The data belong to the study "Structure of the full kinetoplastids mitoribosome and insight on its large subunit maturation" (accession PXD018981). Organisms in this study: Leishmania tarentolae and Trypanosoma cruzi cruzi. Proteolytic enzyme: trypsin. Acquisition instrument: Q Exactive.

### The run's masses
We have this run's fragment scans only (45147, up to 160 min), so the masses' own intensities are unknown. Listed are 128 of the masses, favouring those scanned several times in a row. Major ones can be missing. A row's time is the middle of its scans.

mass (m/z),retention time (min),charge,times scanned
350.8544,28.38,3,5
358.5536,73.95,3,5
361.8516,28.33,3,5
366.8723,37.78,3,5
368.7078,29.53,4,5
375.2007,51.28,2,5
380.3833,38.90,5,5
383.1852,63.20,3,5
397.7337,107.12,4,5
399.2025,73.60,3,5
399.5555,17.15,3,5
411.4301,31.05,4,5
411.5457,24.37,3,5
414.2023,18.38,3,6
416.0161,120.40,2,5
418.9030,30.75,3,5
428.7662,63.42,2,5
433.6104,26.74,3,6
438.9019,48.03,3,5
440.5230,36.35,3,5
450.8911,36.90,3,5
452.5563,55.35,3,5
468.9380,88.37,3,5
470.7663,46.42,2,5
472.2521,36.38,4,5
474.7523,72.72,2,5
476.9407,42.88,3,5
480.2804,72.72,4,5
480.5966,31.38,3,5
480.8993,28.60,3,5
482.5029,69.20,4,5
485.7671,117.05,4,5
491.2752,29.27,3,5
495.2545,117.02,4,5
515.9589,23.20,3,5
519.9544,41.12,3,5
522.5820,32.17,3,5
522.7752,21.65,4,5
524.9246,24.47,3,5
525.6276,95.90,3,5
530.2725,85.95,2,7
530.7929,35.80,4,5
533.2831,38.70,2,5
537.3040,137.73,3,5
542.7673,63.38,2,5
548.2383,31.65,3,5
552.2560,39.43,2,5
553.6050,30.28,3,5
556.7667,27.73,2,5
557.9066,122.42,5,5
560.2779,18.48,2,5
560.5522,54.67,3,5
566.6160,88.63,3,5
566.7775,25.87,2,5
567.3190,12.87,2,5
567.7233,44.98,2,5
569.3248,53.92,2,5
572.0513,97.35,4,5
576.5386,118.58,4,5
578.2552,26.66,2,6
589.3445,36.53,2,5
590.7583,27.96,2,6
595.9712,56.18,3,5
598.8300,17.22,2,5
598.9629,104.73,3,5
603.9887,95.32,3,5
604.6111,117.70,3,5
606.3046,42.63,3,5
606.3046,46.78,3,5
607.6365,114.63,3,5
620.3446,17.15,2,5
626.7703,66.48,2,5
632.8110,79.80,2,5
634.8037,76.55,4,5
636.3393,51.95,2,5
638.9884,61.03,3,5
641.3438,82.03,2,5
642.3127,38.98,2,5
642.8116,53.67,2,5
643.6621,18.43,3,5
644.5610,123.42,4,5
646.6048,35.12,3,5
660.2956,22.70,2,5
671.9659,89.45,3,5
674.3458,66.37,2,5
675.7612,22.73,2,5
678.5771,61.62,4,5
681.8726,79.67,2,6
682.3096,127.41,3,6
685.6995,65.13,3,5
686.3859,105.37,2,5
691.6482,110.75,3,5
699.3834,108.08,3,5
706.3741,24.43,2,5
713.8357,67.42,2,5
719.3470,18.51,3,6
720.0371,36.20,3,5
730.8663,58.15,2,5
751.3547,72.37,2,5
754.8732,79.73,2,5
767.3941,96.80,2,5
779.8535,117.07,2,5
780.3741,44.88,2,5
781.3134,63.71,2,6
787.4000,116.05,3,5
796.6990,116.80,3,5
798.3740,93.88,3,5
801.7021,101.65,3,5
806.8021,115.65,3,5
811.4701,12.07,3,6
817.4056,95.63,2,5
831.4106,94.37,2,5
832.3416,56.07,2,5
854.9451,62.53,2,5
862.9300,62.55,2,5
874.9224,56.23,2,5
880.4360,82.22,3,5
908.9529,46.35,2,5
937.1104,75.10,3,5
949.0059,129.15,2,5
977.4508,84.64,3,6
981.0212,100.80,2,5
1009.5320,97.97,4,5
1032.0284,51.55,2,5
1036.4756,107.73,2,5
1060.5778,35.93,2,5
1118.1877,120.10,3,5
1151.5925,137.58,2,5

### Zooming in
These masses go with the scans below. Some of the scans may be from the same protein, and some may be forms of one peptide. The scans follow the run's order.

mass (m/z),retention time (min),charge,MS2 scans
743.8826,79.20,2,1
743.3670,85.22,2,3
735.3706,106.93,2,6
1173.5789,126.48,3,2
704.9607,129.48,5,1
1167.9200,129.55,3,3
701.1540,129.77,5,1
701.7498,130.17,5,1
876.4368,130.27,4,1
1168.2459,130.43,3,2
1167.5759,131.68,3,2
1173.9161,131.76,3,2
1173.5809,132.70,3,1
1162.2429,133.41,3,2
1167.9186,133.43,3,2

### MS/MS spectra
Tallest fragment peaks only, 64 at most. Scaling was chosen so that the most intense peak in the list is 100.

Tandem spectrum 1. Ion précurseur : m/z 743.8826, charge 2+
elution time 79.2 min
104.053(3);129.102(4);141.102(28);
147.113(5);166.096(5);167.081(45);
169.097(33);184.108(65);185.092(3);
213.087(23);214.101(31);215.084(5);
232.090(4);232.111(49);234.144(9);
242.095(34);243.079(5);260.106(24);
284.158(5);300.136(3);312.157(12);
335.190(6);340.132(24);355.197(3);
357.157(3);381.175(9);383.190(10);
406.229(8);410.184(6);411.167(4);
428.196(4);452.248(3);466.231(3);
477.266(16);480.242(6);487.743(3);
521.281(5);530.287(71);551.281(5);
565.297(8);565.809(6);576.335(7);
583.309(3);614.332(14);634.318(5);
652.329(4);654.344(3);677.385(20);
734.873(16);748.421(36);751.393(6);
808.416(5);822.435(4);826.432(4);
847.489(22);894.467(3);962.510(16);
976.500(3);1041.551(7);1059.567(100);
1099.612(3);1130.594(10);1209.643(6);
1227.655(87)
Top hit: QMPAPDVATVAATSK - 0.99
What each peak is: 1059.567 [y11]; 1227.655 [y13]; 530.287 [y11^2]; 232.111 [a2]; 748.421 [y8]; 242.095 [b2-18]; 169.097 [int. PA]; 141.102 [int. PA-28]; 340.132 [b3-17]; 260.106 [b2]; 213.087 [int. PD]; 847.489 [y9]; 677.385 [y7]; 734.873 [parent-18^2]; 477.266 [y5]; 962.510 [y10]; 614.332 [y13^2]; 312.157 [int. PDV]; 383.190 [int. APDV]; 1130.594 [y12]; 381.175 [int. PAPD]; 234.144 [y2]; 406.229 [y4]; 576.335 [y6]; 1041.551 [y11-18]; 410.184 [b4-18]; 565.809 [y12^2]; 480.242 [int. PAPDV]; 335.190 [y3]; 1209.643 [y13-18]; 551.281 [int. PAPDVA]; 521.281 [y11-18^2]; 243.079 [b2-17]; 147.113 [y1]; 129.102 [y1-18]; 411.167 [b4-17]; 428.196 [b4]; 357.157 [b3]; 185.092 [int. PD-28]; 583.309 [int. PDVATV]; 104.053 [Imm-M]; 300.136 [int. MPA]

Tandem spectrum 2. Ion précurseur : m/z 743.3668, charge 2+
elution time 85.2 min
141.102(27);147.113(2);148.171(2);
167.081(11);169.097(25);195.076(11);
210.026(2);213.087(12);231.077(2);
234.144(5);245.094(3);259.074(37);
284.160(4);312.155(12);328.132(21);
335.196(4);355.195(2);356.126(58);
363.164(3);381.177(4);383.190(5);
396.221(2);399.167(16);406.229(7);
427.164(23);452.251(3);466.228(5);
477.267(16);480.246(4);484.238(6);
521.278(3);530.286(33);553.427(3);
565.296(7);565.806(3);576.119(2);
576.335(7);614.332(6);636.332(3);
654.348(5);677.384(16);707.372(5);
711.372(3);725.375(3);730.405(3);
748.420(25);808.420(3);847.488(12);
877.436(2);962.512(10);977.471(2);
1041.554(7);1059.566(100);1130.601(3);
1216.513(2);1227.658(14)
Relative to scan 1, this peptide measures about 1.03 Da lighter. Recurring here: scan 1's y9, y10, y11, y11^2, y12, y12^2, y13 and y13^2. Shifted by that mass: scan 1's b2 to 259.074, b3 to 356.126, b4 to 427.164.
Top hit: [Gln->pyro-Glu]-QM[Oxidation]PAPDVATVAATSK - 0.99
What each peak is: 1059.566 [y11]; 356.126 [b3]; 259.074 [b2]; 530.286 [y11^2]; 141.102 [int. PA-28]; 169.097 [int. PA]; 748.420 [y8]; 427.164 [b4]; 328.132 [a3]; 477.267 [y5]; 399.167 [a4]; 677.384 [y7]; 1227.658 [y13]; 213.087 [int. PD]; 847.488 [y9]; 312.155 [int. PDV]; 195.076 [b2-64]; 962.512 [y10]; 576.335 [y6]; 1041.554 [y11-18]; 406.229 [y4]; 484.238 [int. PDVAT]; 614.332 [y13^2]; 383.190 [int. APDV]; 234.144 [y2]; 381.177 [int. PAPD]; 480.246 [int. PAPDV]; 335.196 [y3]; 730.405 [y8-18]; 1130.601 [y12]; 245.094 [int. M[Oxidation]P]; 565.806 [y12^2]; 521.278 [y11-18^2]; 363.164 [b4-64]; 147.113 [y1]; 231.077 [a2]

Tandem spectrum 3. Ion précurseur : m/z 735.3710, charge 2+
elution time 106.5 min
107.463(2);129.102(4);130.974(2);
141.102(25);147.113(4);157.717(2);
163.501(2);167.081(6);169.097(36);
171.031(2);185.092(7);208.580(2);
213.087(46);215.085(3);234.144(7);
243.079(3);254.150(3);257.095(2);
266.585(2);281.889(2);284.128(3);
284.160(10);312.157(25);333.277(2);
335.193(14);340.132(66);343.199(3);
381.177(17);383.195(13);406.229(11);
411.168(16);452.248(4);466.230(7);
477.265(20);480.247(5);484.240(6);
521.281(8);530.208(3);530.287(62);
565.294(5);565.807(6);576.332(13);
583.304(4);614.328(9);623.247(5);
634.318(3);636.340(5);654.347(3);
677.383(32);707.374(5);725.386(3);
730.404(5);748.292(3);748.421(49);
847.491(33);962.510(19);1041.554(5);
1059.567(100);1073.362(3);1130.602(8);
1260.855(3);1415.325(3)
Relative to scan 2, this peptide measures about 15.99 Da lighter. Shared peaks include that scan's y8, y9, y10, y11, y11^2, y12, y12^2 and y13^2. Shifted by that mass: scan 2's b2 to 243.079, b3 to 340.132, b4 to 411.168.
Top hit: [Gln->pyro-Glu]-QMPAPDVATVAATSK - 0.99
What each peak is: 1059.567 [y11]; 340.132 [b3]; 530.287 [y11^2]; 748.421 [y8]; 213.087 [int. PD]; 169.097 [int. PA]; 847.491 [y9]; 677.383 [y7]; 312.157 [int. PDV]; 141.102 [int. PA-28]; 477.265 [y5]; 962.510 [y10]; 381.177 [int. PAPD]; 411.168 [b4]; 335.193 [y3]; 576.332 [y6]; 383.195 [int. APDV]; 406.229 [y4]; 614.328 [y13^2]; 521.281 [y11-18^2]; 1130.602 [y12]; 185.092 [int. PD-28]; 234.144 [y2]; 484.240 [int. PDVAT]; 565.807 [y12^2]; 623.247 [b6]; 480.247 [int. PAPDV]; 730.404 [y8-18]; 1041.554 [y11-18]; 583.304 [int. PDVATV]; 147.113 [y1]; 129.102 [y1-18]; 215.085 [a2]; 243.079 [b2]; 343.199 [int. ATVA]

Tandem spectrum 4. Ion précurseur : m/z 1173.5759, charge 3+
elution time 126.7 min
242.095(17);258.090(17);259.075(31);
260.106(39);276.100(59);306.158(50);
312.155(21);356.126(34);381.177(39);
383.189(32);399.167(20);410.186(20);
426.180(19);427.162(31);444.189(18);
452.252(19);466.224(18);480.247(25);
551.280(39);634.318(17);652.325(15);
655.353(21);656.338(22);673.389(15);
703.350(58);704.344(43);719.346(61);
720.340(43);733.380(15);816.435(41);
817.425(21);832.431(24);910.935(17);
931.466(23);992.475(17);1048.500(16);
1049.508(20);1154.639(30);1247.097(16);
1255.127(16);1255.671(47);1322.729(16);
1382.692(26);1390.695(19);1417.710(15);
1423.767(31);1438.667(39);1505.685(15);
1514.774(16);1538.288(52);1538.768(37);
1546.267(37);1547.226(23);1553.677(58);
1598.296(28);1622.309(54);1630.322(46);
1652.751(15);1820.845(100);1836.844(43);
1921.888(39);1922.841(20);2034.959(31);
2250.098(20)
Top hit: QM[Oxidation]PAPDVATVAATSKLTPAVN[Deamidated]ENYTDIPVSNMR - 0.85; else QM[Oxidation]PAPDVATVAATSKLTPAVNEN[Deamidated]YTDIPVSNMR - 0.05
Same sequence; the site is what is uncertain.
What each peak is for the first candidate: 1820.845 [y16]; 276.100 [b2]; 1553.677 [y13]; 703.350 [y6]; 1622.309 [y31^2]; 306.158 [y2]; 816.435 [y7]; 1921.888 [y17]; 381.177 [int. PAPD]; 551.280 [int. PAPDVA]; 1438.667 [y12]; 356.126 [b3-17]; 383.189 [int. APDV]; 427.162 [b4-17]; 259.075 [b2-17]; 2034.959 [y18]; 1382.692 [y26^2]; 931.466 [y8]; 312.155 [int. PDV]; 2250.098 [y20]; 426.180 [b4-18]; 444.189 [b4]; 910.935 [y16^2]; 258.090 [b2-18]; 1652.751 [y14]

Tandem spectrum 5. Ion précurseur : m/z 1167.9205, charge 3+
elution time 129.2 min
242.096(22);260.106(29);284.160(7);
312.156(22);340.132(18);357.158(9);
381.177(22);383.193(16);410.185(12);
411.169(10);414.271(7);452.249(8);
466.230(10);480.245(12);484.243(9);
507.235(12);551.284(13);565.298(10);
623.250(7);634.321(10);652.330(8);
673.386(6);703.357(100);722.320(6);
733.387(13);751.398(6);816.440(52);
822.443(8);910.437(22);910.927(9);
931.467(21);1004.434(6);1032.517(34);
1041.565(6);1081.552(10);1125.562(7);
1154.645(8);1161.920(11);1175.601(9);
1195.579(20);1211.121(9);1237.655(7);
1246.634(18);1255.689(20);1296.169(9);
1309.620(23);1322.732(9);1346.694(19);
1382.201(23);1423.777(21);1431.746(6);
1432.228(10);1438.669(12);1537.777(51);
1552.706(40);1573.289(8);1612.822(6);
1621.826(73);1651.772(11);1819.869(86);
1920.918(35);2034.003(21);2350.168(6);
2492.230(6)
Against scan 1, this peptide measures about 2014.99 Da heavier. Shared peaks include that scan's b2 and b3. Moved by the same mass, divided by the ion's charge: that scan's y3 to 2350.168 (y21 here), y5 to 2492.230 (y23 here), y11^2 to 1537.777 (y29^2 here), y12^2 to 1573.289 (y30^2 here), y13^2 to 1621.826 (y31^2 here).
Top hit: QMPAPDVATVAATSKLTPAVNENYTDIPVSNMR - 0.99
What each peak is: 703.357 [y6]; 1819.869 [y16]; 1621.826 [y31^2]; 816.440 [y7]; 1537.777 [y29^2]; 1552.706 [y13]; 1920.918 [y17]; 1032.517 [y9]; 260.106 [b2]; 1382.201 [y26^2]; 1309.620 [y11]; 242.096 [b2-18]; 910.437 [y16^2]; 312.156 [int. PDV]; 381.177 [int. PAPD]; 931.467 [y8]; 2034.003 [y18]; 1195.579 [y10]; 1346.694 [y25^2]; 1246.634 [y23^2]; 340.132 [b3-17]; 383.193 [int. APDV]; 551.284 [int. PAPDVA]; 507.235 [y4]; 480.245 [int. PAPDV]; 410.185 [b4-18]; 1438.669 [y12]; 1161.920 [parent-18^3]; 1651.772 [y14]; 411.169 [b4-17]; 466.230 [y8^2]; 1081.552 [b11]; 1211.121 [y22^2]; 1296.169 [y24^2]; 357.158 [b3]; 484.243 [int. PDVAT]; 1175.601 [y21^2]; 1573.289 [y30^2]; 623.250 [b6-17]; 284.160 [int. PVS]; 2492.230 [y23]; 1431.746 [y27^2]; 1612.822 [y31-18^2]; 2350.168 [y21]; 722.320 [b7-17]

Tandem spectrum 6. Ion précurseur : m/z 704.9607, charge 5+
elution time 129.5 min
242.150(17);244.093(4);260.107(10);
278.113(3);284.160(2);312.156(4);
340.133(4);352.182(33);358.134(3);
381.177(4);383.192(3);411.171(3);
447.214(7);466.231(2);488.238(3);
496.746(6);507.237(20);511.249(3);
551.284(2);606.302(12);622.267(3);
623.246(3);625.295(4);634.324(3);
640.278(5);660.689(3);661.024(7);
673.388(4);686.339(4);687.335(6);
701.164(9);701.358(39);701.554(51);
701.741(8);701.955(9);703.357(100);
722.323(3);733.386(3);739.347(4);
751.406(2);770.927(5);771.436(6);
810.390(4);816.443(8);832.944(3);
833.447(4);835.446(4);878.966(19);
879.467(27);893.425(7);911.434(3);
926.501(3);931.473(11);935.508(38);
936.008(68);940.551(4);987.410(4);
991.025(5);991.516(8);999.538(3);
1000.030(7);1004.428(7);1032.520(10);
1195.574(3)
Top hit: QMPAPDVATVAATSKLTP[Oxidation]AVNENYTDIPVSNMR as its M+3 isotope - 0.90
What each peak is: 703.357 [y6]; 352.182 [y6^2]; 507.237 [y4]; 242.150 [int. VAA]; 606.302 [y5]; 931.473 [y8]; 1032.520 [y9]; 260.107 [b2]; 816.443 [y7]; 893.425 [b9-18]; 640.278 [b6]; 833.447 [b17-18^2 13C]; 739.347 [b7]; 381.177 [int. PAPD]; 340.133 [b3-17]; 686.339 [y6-17]; 810.390 [b8]; 312.156 [int. PDV]; 411.171 [b4-17]; 722.323 [b7-17]; 1195.574 [y10]; 358.134 [int. NEN]; 832.944 [b17-18^2]; 622.267 [b6-18]; 383.192 [int. APDV]; 623.246 [b6-17]; 911.434 [b9]; 551.284 [int. PAPDVA]; 284.160 [int. P[Oxidation]AV]

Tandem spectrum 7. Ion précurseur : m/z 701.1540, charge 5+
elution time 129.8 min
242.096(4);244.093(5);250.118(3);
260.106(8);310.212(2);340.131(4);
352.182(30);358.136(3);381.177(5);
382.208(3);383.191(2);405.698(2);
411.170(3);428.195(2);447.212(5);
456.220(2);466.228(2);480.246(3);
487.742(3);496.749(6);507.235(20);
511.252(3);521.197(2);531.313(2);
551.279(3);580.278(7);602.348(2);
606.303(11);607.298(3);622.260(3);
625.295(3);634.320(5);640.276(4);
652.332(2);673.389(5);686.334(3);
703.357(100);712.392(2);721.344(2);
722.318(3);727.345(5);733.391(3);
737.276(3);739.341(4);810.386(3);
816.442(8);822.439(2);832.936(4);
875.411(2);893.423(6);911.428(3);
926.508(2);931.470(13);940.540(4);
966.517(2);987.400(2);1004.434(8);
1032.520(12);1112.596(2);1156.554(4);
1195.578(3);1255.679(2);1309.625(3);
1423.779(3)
The same neutral mass as scan 5, in a different charge state. The peaks in common include that scan's b2, y4, y6, y7, y8, y9, y10 and y11.
Top hit: QMPAPDVATVAATSKLTPAVNENYTDIPVSNMR - 0.90
What each peak is: 703.357 [y6]; 352.182 [y6^2]; 507.235 [y4]; 931.470 [y8]; 1032.520 [y9]; 606.303 [y5]; 816.442 [y7]; 260.106 [b2]; 893.423 [b9-18]; 244.093 [int. NE]; 381.177 [int. PAPD]; 242.096 [b2-18]; 832.936 [b17-18^2]; 640.276 [b6]; 739.341 [b7]; 340.131 [b3-17]; 810.386 [b8]; 686.334 [y6-17]; 625.295 [int. PAVNEN]; 382.208 [int. PAVN]; 551.279 [int. PAPDVA]; 358.136 [int. NEN]; 1309.625 [y11]; 411.170 [b4-17]; 911.428 [b9]; 1195.578 [y10]; 511.252 [int. PAVNE]; 480.246 [int. PAPDV]; 722.318 [b7-17]; 622.260 [b6-18]; 966.517 [b20-18^2]; 383.191 [int. APDV]; 428.195 [b4]; 521.197 [int. NENY]; 721.344 [b7-18]; 310.212 [int. IPV]

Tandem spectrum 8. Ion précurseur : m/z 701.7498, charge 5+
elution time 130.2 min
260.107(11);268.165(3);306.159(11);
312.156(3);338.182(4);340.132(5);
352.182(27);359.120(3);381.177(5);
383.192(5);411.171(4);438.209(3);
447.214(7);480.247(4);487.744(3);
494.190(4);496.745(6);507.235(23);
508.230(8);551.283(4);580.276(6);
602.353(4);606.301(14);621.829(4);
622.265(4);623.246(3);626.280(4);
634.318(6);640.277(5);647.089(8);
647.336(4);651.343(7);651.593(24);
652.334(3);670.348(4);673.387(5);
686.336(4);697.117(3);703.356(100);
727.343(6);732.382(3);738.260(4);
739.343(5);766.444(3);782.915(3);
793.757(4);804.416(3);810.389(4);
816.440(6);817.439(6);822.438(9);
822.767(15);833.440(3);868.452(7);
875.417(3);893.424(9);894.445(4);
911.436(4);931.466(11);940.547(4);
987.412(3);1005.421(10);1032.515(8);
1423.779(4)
Top hit: QMPAPDVATVAATSKLTPAVN[Deamidated]ENYTDIPVSNMR as its M+2 isotope - 0.45; else QMPAPDVATVAATSKLTPAVNEN[Deamidated]YTDIPVSNMR as its M+2 isotope - 0.40
What each peak is for the first candidate: 703.356 [y6]; 352.182 [y6^2]; 507.235 [y4]; 606.301 [y5]; 260.107 [b2]; 931.466 [y8]; 306.159 [y2]; 893.424 [b9-18]; 1032.515 [y9]; 817.439 [y7 13C]; 816.440 [y7]; 640.277 [b6]; 383.192 [int. APDV]; 739.343 [b7]; 340.132 [b3-17]; 381.177 [int. PAPD]; 626.280 [int. PAVN[Deamidated]EN]; 911.436 [b9]; 686.336 [y6-17]; 411.171 [b4-17]; 551.283 [int. PAPDVA]; 494.190 [int. NYTD]; 622.265 [b6-18]; 810.389 [b8]; 480.247 [int. PAPDV]; 359.120 [int. N[Deamidated]EN]; 623.246 [b6-17]; 268.165 [int. PAV]; 312.156 [int. PDV]

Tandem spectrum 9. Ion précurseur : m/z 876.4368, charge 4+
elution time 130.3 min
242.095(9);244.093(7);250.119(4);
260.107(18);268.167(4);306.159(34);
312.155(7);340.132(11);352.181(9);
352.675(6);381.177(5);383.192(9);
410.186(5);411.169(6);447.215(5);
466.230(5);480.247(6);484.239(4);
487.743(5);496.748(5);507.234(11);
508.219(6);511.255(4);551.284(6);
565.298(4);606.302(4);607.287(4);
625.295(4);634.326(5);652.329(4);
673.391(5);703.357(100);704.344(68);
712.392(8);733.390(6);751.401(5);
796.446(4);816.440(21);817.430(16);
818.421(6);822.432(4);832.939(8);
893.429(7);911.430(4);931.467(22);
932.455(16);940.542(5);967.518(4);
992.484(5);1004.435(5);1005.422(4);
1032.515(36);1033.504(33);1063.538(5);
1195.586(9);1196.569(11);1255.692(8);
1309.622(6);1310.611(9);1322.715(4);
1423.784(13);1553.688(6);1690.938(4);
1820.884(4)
Against scan 5, this peptide measures about 0.98 Da heavier. Recurring here: that scan's b2, y4, y6, y7, y8, y9, y10 and y11. Shifted by that mass: that scan's y13 to 1553.688.
Top hit: QMPAPDVATVAATSKLTPAVN[Deamidated]ENYTDIPVSNMR - 0.55; else QMPAPDVATVAATSKLTPAVNEN[Deamidated]YTDIPVSNMR - 0.25
Same sequence; the site is what is uncertain.
What each peak is for the first candidate: 703.357 [y6]; 1032.515 [y9]; 306.159 [y2]; 931.467 [y8]; 816.440 [y7]; 260.107 [b2]; 507.234 [y4]; 340.132 [b3-17]; 1195.586 [y10]; 383.192 [int. APDV]; 242.095 [b2-18]; 352.181 [y6^2]; 832.939 [b17-18^2]; 312.155 [int. PDV]; 244.093 [int. EN]; 1309.622 [y11]; 508.219 [b5-17]; 1553.688 [y13]; 551.284 [int. PAPDVA]; 411.169 [b4-17]; 480.247 [int. PAPDV]; 381.177 [int. PAPD]; 410.186 [b4-18]; 992.484 [b10-18]; 606.302 [y5]; 484.239 [int. PDVAT]; 911.430 [b9]; 268.167 [int. PAV]

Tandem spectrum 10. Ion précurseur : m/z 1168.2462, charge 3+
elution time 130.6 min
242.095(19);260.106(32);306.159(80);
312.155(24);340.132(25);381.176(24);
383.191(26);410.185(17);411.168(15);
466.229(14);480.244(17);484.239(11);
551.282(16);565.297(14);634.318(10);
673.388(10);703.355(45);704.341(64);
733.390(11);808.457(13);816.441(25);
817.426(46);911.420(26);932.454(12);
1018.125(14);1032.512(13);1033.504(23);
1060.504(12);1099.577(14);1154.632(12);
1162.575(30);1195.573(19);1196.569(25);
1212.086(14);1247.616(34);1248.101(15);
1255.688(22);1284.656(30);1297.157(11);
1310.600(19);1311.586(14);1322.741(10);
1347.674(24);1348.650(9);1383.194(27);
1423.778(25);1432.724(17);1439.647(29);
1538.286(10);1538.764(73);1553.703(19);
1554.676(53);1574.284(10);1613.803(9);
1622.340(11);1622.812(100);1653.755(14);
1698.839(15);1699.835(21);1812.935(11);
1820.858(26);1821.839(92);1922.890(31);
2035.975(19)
Against scan 5, this peptide measures about 0.98 Da heavier. Shared peaks include that scan's b2. Shifted by that mass: scan 5's y6 to 704.341, y7 to 817.426, y8 to 932.454, y9 to 1033.504, y10 to 1196.569.
Top hit: QMPAPDVATVAATSKLTPAVNENYTDIPVSN[Deamidated]MR - 0.90
What each peak is: 306.159 [y2]; 704.341 [y6]; 817.426 [y7]; 260.106 [b2]; 1162.575 [parent-17^3]; 1439.647 [y12]; 383.191 [int. APDV]; 1820.858 [y16]; 911.420 [b9]; 1196.569 [y10]; 340.132 [b3-17]; 312.155 [int. PDV]; 381.176 [int. PAPD]; 1033.504 [y9]; 1553.703 [y13]; 1310.600 [y11]; 242.095 [b2-18]; 410.185 [b4-18]; 480.244 [int. PAPDV]; 551.282 [int. PAPDVA]; 411.168 [b4-17]; 932.454 [y8]; 1622.340 [y31^2]; 484.239 [int. PDVAT]; 1538.286 [y29^2]; 1613.803 [y31-17^2]

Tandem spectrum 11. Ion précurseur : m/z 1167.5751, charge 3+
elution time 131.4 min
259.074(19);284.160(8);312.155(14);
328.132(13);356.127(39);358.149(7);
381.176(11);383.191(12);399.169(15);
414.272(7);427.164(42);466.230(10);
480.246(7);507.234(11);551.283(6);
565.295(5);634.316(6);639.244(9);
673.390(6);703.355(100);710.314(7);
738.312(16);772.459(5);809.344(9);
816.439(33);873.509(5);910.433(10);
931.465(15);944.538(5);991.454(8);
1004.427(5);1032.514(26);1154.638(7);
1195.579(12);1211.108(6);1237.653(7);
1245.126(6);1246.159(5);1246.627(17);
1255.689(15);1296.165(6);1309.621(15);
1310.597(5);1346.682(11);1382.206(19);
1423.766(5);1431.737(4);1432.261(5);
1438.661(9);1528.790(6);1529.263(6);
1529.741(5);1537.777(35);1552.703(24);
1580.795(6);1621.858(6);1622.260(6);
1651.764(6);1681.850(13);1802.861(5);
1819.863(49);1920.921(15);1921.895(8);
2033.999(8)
Compared with scan 2, the neutral mass is about 2014.98 Da heavier. Recurring here: that scan's b2, b3 and b4. Moved by the same mass, divided by the ion's charge: scan 2's y11^2 to 1537.777 (y29^2 here).
Top hit: [Gln->pyro-Glu]-QM[Oxidation]PAPDVATVAATSKLTPAVNENYTDIPVSNMR - 0.99
What each peak is: 703.355 [y6]; 1819.863 [y16]; 427.164 [b4]; 356.127 [b3]; 1537.777 [y29^2]; 816.439 [y7]; 1032.514 [y9]; 1552.703 [y13]; 259.074 [b2]; 1382.206 [y26^2]; 1246.627 [y23^2]; 738.312 [b7]; 1309.621 [y11]; 931.465 [y8]; 1920.921 [y17]; 399.169 [a4]; 312.155 [int. PDV]; 1681.850 [b17]; 328.132 [a3]; 1195.579 [y10]; 383.191 [int. APDV]; 381.176 [int. PAPD]; 507.234 [y4]; 1346.682 [y25^2]; 910.433 [y16^2]; 639.244 [b6]; 1438.661 [y12]; 809.344 [b8]; 991.454 [b10-18]; 2033.999 [y18]; 284.160 [int. PVS]; 710.314 [a7]; 480.246 [int. PAPDV]; 1580.795 [b16]; 1651.764 [y14]; 551.283 [int. PAPDVA]; 1296.165 [y24^2]; 1529.263 [y29-17^2]; 1211.108 [y22^2]; 1431.737 [y27^2]

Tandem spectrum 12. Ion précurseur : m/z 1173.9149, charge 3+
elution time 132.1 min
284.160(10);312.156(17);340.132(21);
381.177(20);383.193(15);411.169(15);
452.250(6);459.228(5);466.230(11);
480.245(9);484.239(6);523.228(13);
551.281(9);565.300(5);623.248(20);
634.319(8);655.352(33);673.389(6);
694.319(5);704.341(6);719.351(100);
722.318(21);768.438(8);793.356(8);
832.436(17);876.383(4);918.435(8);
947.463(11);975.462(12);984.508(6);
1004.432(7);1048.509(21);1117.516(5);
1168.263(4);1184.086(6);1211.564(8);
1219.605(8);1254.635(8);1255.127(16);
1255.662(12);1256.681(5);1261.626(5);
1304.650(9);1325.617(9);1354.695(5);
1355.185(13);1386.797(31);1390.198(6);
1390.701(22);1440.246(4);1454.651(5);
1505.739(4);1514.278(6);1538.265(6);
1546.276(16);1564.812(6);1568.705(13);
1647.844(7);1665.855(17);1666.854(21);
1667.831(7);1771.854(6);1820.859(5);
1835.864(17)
Top hit: QMPAPDVATVAATSKLTPAVNENYTDIPVSNM[Oxidation]R as its M+2 isotope - 0.60; else Q[Deamidated]MPAPDVATVAATSKLTPAVNENYTDIPVSNM[Oxidation]R as its M+1 isotope - 0.15; else QMPAPDVATVAATSKLTPAVN[Deamidated]ENYTDIPVSNM[Oxidation]R as its M+1 isotope - 0.15
The extra dalton could be deamidation or an isotope peak.
What each peak is for the first candidate: 719.351 [y6]; 655.352 [y6-64]; 1390.701 [y26^2 13C]; 1048.509 [y9]; 722.318 [b7-17]; 340.132 [b3-17]; 1666.854 [b17-17 13C]; 623.248 [b6-17]; 381.177 [int. PAPD]; 1665.855 [b17-17]; 1835.864 [y16]; 312.156 [int. PDV]; 832.436 [y7]; 1255.127 [y23^2 13C]; 411.169 [b4-17]; 383.193 [int. APDV]; 523.228 [y4]; 1355.185 [y25^2 13C]; 1568.705 [y13]; 947.463 [y8]; 284.160 [int. PVS]; 551.281 [int. PAPDVA]; 1325.617 [y11]; 480.245 [int. PAPDV]; 1211.564 [y10]; 793.356 [b8-17]; 1254.635 [y23^2]; 918.435 [y16^2]; 768.438 [y7-64]; 1771.854 [y16-64]; 984.508 [y9-64]; 484.239 [int. PDVAT]; 1564.812 [b16-17]; 1390.198 [y26^2]; 459.228 [y4-64]; 1454.651 [y12]; 1354.695 [y25^2]; 1261.626 [y11-64]

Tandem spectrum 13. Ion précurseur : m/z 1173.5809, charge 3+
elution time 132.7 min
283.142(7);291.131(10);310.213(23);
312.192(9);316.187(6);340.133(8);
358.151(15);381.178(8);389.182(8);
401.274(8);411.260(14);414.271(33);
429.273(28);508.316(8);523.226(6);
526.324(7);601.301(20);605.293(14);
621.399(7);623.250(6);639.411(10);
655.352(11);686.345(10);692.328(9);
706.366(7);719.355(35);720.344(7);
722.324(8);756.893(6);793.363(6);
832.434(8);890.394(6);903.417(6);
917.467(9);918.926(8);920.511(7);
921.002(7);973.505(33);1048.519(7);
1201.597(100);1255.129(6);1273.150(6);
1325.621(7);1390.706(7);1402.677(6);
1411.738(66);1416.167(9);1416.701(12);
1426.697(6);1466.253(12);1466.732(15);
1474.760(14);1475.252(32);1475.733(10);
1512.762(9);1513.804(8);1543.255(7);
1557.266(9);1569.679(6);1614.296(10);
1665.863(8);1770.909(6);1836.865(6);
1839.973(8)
Relative to scan 5, the neutral mass is about 16.98 Da heavier. Moved by the same mass, divided by the ion's charge: scan 5's y13 to 1569.679, y16 to 1836.865, y16^2 to 918.926, y23^2 to 1255.129, y26^2 to 1390.706.
Top hit: QMPAPDVATVAATSKLTPAVN[Deamidated]ENYTDIPVSNM[Oxidation]R - 0.85
What each peak is: 719.355 [y6]; 655.352 [y6-64]; 917.467 [b19-17^2]; 722.324 [b7-17]; 1665.863 [b17-17]; 918.926 [y16^2]; 832.434 [y7]; 340.133 [b3-17]; 1048.519 [y9]; 1325.621 [y11]; 1390.706 [y26^2]; 1836.865 [y16]; 523.226 [y4]; 1569.679 [y13]; 793.363 [b8-17]; 1255.129 [y23^2]; 623.250 [b6-17]

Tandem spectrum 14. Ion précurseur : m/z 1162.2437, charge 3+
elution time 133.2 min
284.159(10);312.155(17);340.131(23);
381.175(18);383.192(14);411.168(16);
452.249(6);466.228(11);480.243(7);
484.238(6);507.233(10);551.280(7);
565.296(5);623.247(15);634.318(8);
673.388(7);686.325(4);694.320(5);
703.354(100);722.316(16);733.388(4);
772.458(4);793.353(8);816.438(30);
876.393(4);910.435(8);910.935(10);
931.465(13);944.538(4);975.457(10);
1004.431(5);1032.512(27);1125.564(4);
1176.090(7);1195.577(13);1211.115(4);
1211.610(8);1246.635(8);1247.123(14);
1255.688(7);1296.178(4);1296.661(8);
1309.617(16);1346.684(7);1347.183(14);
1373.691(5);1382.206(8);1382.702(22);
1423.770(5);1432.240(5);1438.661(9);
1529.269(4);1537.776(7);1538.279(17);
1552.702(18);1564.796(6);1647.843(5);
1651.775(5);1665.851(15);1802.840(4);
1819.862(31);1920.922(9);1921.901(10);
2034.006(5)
Compared with scan 11, the neutral mass is about 15.99 Da lighter. Recurring here: that scan's y16^2, y17, y18, y22^2, y23^2, y25^2, y26^2 and y29^2. Moved by the same mass: that scan's b3 to 340.131, b4 to 411.168, b6 to 623.247, b7 to 722.316, b8 to 793.353.
Top hit: [Gln->pyro-Glu]-QMPAPDVATVAATSKLTPAVNENYTDIPVSNMR - 0.99
What each peak is: 703.354 [y6]; 1819.862 [y16]; 816.438 [y7]; 1032.512 [y9]; 340.131 [b3]; 1382.702 [y26^2 13C]; 381.175 [int. PAPD]; 1552.702 [y13]; 312.155 [int. PDV]; 1538.279 [y29^2 13C]; 1309.617 [y11]; 411.168 [b4]; 722.316 [b7]; 623.247 [b6]; 1665.851 [b17]; 383.192 [int. APDV]; 1347.183 [y25^2 13C]; 931.465 [y8]; 1195.577 [y10]; 507.233 [y4]; 975.457 [b10-18]; 910.935 [y16^2 13C]; 284.159 [int. PVS]; 1920.922 [y17]; 1438.661 [y12]; 1211.610 [y22^2 13C]; 793.353 [b8]; 1246.635 [y23^2]; 910.435 [y16^2]; 1382.206 [y26^2]; 551.280 [int. PAPDVA]; 1346.684 [y25^2]; 1537.776 [y29^2]; 480.243 [int. PAPDV]; 1564.796 [b16]; 484.238 [int. PDVAT]; 1647.843 [b17-18]; 1373.691 [y26-17^2]; 2034.006 [y18]; 1651.775 [y14]; 694.320 [a7]; 876.393 [b9-18]; 1211.115 [y22^2]; 1802.840 [y16-17]; 1529.269 [y29-17^2]; 686.325 [y6-17]

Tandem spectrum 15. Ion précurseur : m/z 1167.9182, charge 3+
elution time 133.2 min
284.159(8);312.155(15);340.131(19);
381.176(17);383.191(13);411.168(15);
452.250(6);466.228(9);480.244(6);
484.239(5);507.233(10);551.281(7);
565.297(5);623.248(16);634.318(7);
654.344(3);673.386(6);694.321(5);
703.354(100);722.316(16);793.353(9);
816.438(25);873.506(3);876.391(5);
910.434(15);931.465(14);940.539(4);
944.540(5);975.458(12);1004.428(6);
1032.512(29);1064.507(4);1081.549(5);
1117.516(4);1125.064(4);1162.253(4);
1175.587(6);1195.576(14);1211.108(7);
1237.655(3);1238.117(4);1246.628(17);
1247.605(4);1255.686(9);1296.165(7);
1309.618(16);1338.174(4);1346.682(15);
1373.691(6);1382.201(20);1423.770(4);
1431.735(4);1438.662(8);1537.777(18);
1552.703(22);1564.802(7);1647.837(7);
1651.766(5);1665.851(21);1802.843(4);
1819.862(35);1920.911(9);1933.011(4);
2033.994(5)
The same neutral mass as scan 7, at another charge, but 3 min later. The peaks in common include scan 7's y4, y6, y7, y8, y9, y10 and y11.
Top hit: QMPAPDVATVAATSKLTPAVNENYTDIPVSNMR - 0.99
What each peak is: 703.354 [y6]; 1819.862 [y16]; 1032.512 [y9]; 816.438 [y7]; 1552.703 [y13]; 1665.851 [b17-17]; 1382.201 [y26^2]; 340.131 [b3-17]; 1537.777 [y29^2]; 381.176 [int. PAPD]; 1246.628 [y23^2]; 722.316 [b7-17]; 1309.618 [y11]; 623.248 [b6-17]; 910.434 [y16^2]; 1346.682 [y25^2]; 411.168 [b4-17]; 312.155 [int. PDV]; 931.465 [y8]; 1195.576 [y10]; 383.191 [int. APDV]; 507.233 [y4]; 1920.911 [y17]; 793.353 [b8-17]; 284.159 [int. PVS]; 1438.662 [y12]; 551.281 [int. PAPDVA]; 1564.802 [b16-17]; 1211.108 [y22^2]; 1296.165 [y24^2]; 480.244 [int. PAPDV]; 1175.587 [y21^2]; 1373.691 [y26-17^2]; 2033.994 [y18]; 1651.766 [y14]; 1081.549 [y31^3]; 484.239 [int. PDVAT]; 1431.735 [y27^2]; 1238.117 [y23-17^2]; 1802.843 [y16-17]; 1338.174 [y25-17^2]; 1064.507 [b11-17]; 1125.064 [y20^2]; 1933.011 [b20-17]

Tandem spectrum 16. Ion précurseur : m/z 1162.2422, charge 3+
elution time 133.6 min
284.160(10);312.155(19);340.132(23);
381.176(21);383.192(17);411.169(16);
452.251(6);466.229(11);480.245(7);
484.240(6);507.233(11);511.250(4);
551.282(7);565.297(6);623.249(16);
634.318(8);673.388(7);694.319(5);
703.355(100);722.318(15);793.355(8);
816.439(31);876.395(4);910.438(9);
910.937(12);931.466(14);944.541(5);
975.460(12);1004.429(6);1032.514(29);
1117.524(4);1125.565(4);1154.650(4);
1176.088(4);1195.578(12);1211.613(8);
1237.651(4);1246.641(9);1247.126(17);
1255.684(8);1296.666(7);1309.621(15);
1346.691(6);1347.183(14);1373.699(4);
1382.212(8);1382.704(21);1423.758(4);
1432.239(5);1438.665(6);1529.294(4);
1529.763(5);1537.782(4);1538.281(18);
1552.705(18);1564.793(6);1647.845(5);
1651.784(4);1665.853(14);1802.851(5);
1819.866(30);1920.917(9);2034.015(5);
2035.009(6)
The same precursor as scan 14 and at about the same time. Shared peaks include scan 14's y16, y16^2, y17, y18, y23^2, y25^2, y26^2 and y29^2.
Top hit: [Gln->pyro-Glu]-QMPAPDVATVAATSKLTPAVNENYTDIPVSNMR - 0.99
What each peak is: 703.355 [y6]; 816.439 [y7]; 1819.866 [y16]; 1032.514 [y9]; 340.132 [b3]; 381.176 [int. PAPD]; 1382.704 [y26^2 13C]; 312.155 [int. PDV]; 1552.705 [y13]; 383.192 [int. APDV]; 411.169 [b4]; 623.249 [b6]; 722.318 [b7]; 1309.621 [y11]; 931.466 [y8]; 1665.853 [b17]; 1347.183 [y25^2 13C]; 1195.578 [y10]; 910.937 [y16^2 13C]; 975.460 [b10-18]; 507.233 [y4]; 284.160 [int. PVS]; 1920.917 [y17]; 910.438 [y16^2]; 1246.641 [y23^2]; 793.355 [b8]; 1382.212 [y26^2]; 551.282 [int. PAPDVA]; 480.245 [int. PAPDV]; 2035.009 [y18 13C]; 1438.665 [y12]; 1564.793 [b16]; 484.240 [int. PDVAT]; 1346.691 [y25^2]; 1647.845 [b17-18]; 1802.851 [y16-17]; 694.319 [a7]; 2034.015 [y18]; 511.250 [int. PAVNE]; 1537.782 [y29^2]; 1651.784 [y14]; 1117.524 [b12-18]; 1373.699 [y26-17^2]; 876.395 [b9-18]

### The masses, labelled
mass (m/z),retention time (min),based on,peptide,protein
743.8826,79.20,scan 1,QMPAPDVATVAATSK,dihydrolipoyllysine-residue acetyltransferase (A0A7J6Y4U5)
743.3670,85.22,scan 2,[Gln->pyro-Glu]-QM[Oxidation]PAPDVATVAATSK,dihydrolipoyllysine-residue acetyltransferase (A0A7J6Y4U5)
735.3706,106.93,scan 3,[Gln->pyro-Glu]-QMPAPDVATVAATSK,dihydrolipoyllysine-residue acetyltransferase (A0A7J6Y4U5)
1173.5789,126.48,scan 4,QM[Oxidation]PAPDVATVAATSKLTPAVN[Deamidated]ENYTDIPVSNMR (site uncertain),dihydrolipoyllysine-residue acetyltransferase (A0A7J6Y4U5)
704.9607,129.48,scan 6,QMPAPDVATVAATSKLTP[Oxidation]AVNENYTDIPVSNMR as its M+3 isotope,dihydrolipoyllysine-residue acetyltransferase (A0A7J6Y4U5)
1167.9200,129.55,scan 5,QMPAPDVATVAATSKLTPAVNENYTDIPVSNMR,dihydrolipoyllysine-residue acetyltransferase (A0A7J6Y4U5)
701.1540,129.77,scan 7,QMPAPDVATVAATSKLTPAVNENYTDIPVSNMR,dihydrolipoyllysine-residue acetyltransferase (A0A7J6Y4U5)
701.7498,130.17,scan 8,QMPAPDVATVAATSKLTPAVN[Deamidated]ENYTDIPVSNMR as its M+2 isotope (uncertain),dihydrolipoyllysine-residue acetyltransferase (A0A7J6Y4U5)
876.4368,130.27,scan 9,QMPAPDVATVAATSKLTPAVN[Deamidated]ENYTDIPVSNMR (uncertain),"dihydrolipoyllysine-residue acetyltransferase (A0A7J6Y4U5), if the peptide is right"
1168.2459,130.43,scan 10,QMPAPDVATVAATSKLTPAVNENYTDIPVSN[Deamidated]MR,dihydrolipoyllysine-residue acetyltransferase (A0A7J6Y4U5)
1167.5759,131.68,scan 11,[Gln->pyro-Glu]-QM[Oxidation]PAPDVATVAATSKLTPAVNENYTDIPVSNMR,dihydrolipoyllysine-residue acetyltransferase (A0A7J6Y4U5)
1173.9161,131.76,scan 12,QMPAPDVATVAATSKLTPAVNENYTDIPVSNM[Oxidation]R as its M+2 isotope (uncertain),dihydrolipoyllysine-residue acetyltransferase (A0A7J6Y4U5)
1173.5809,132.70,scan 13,QMPAPDVATVAATSKLTPAVN[Deamidated]ENYTDIPVSNM[Oxidation]R,dihydrolipoyllysine-residue acetyltransferase (A0A7J6Y4U5)
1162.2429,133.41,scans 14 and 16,[Gln->pyro-Glu]-QMPAPDVATVAATSKLTPAVNENYTDIPVSNMR,dihydrolipoyllysine-residue acetyltransferase (A0A7J6Y4U5)
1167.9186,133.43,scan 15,QMPAPDVATVAATSKLTPAVNENYTDIPVSNMR,dihydrolipoyllysine-residue acetyltransferase (A0A7J6Y4U5)

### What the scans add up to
- Scans 1, 2, 3, 4, 5, 6, 7, 8, 10, 11, 12, 13, 14, 15 and 16: 2 peptides of dihydrolipoyllysine-residue acetyltransferase (ECC02_005820, A0A7J6Y4U5, Trypanosoma cruzi). These scans cover residues 214-246 of its 471 residues. Scan 9 may belong here too.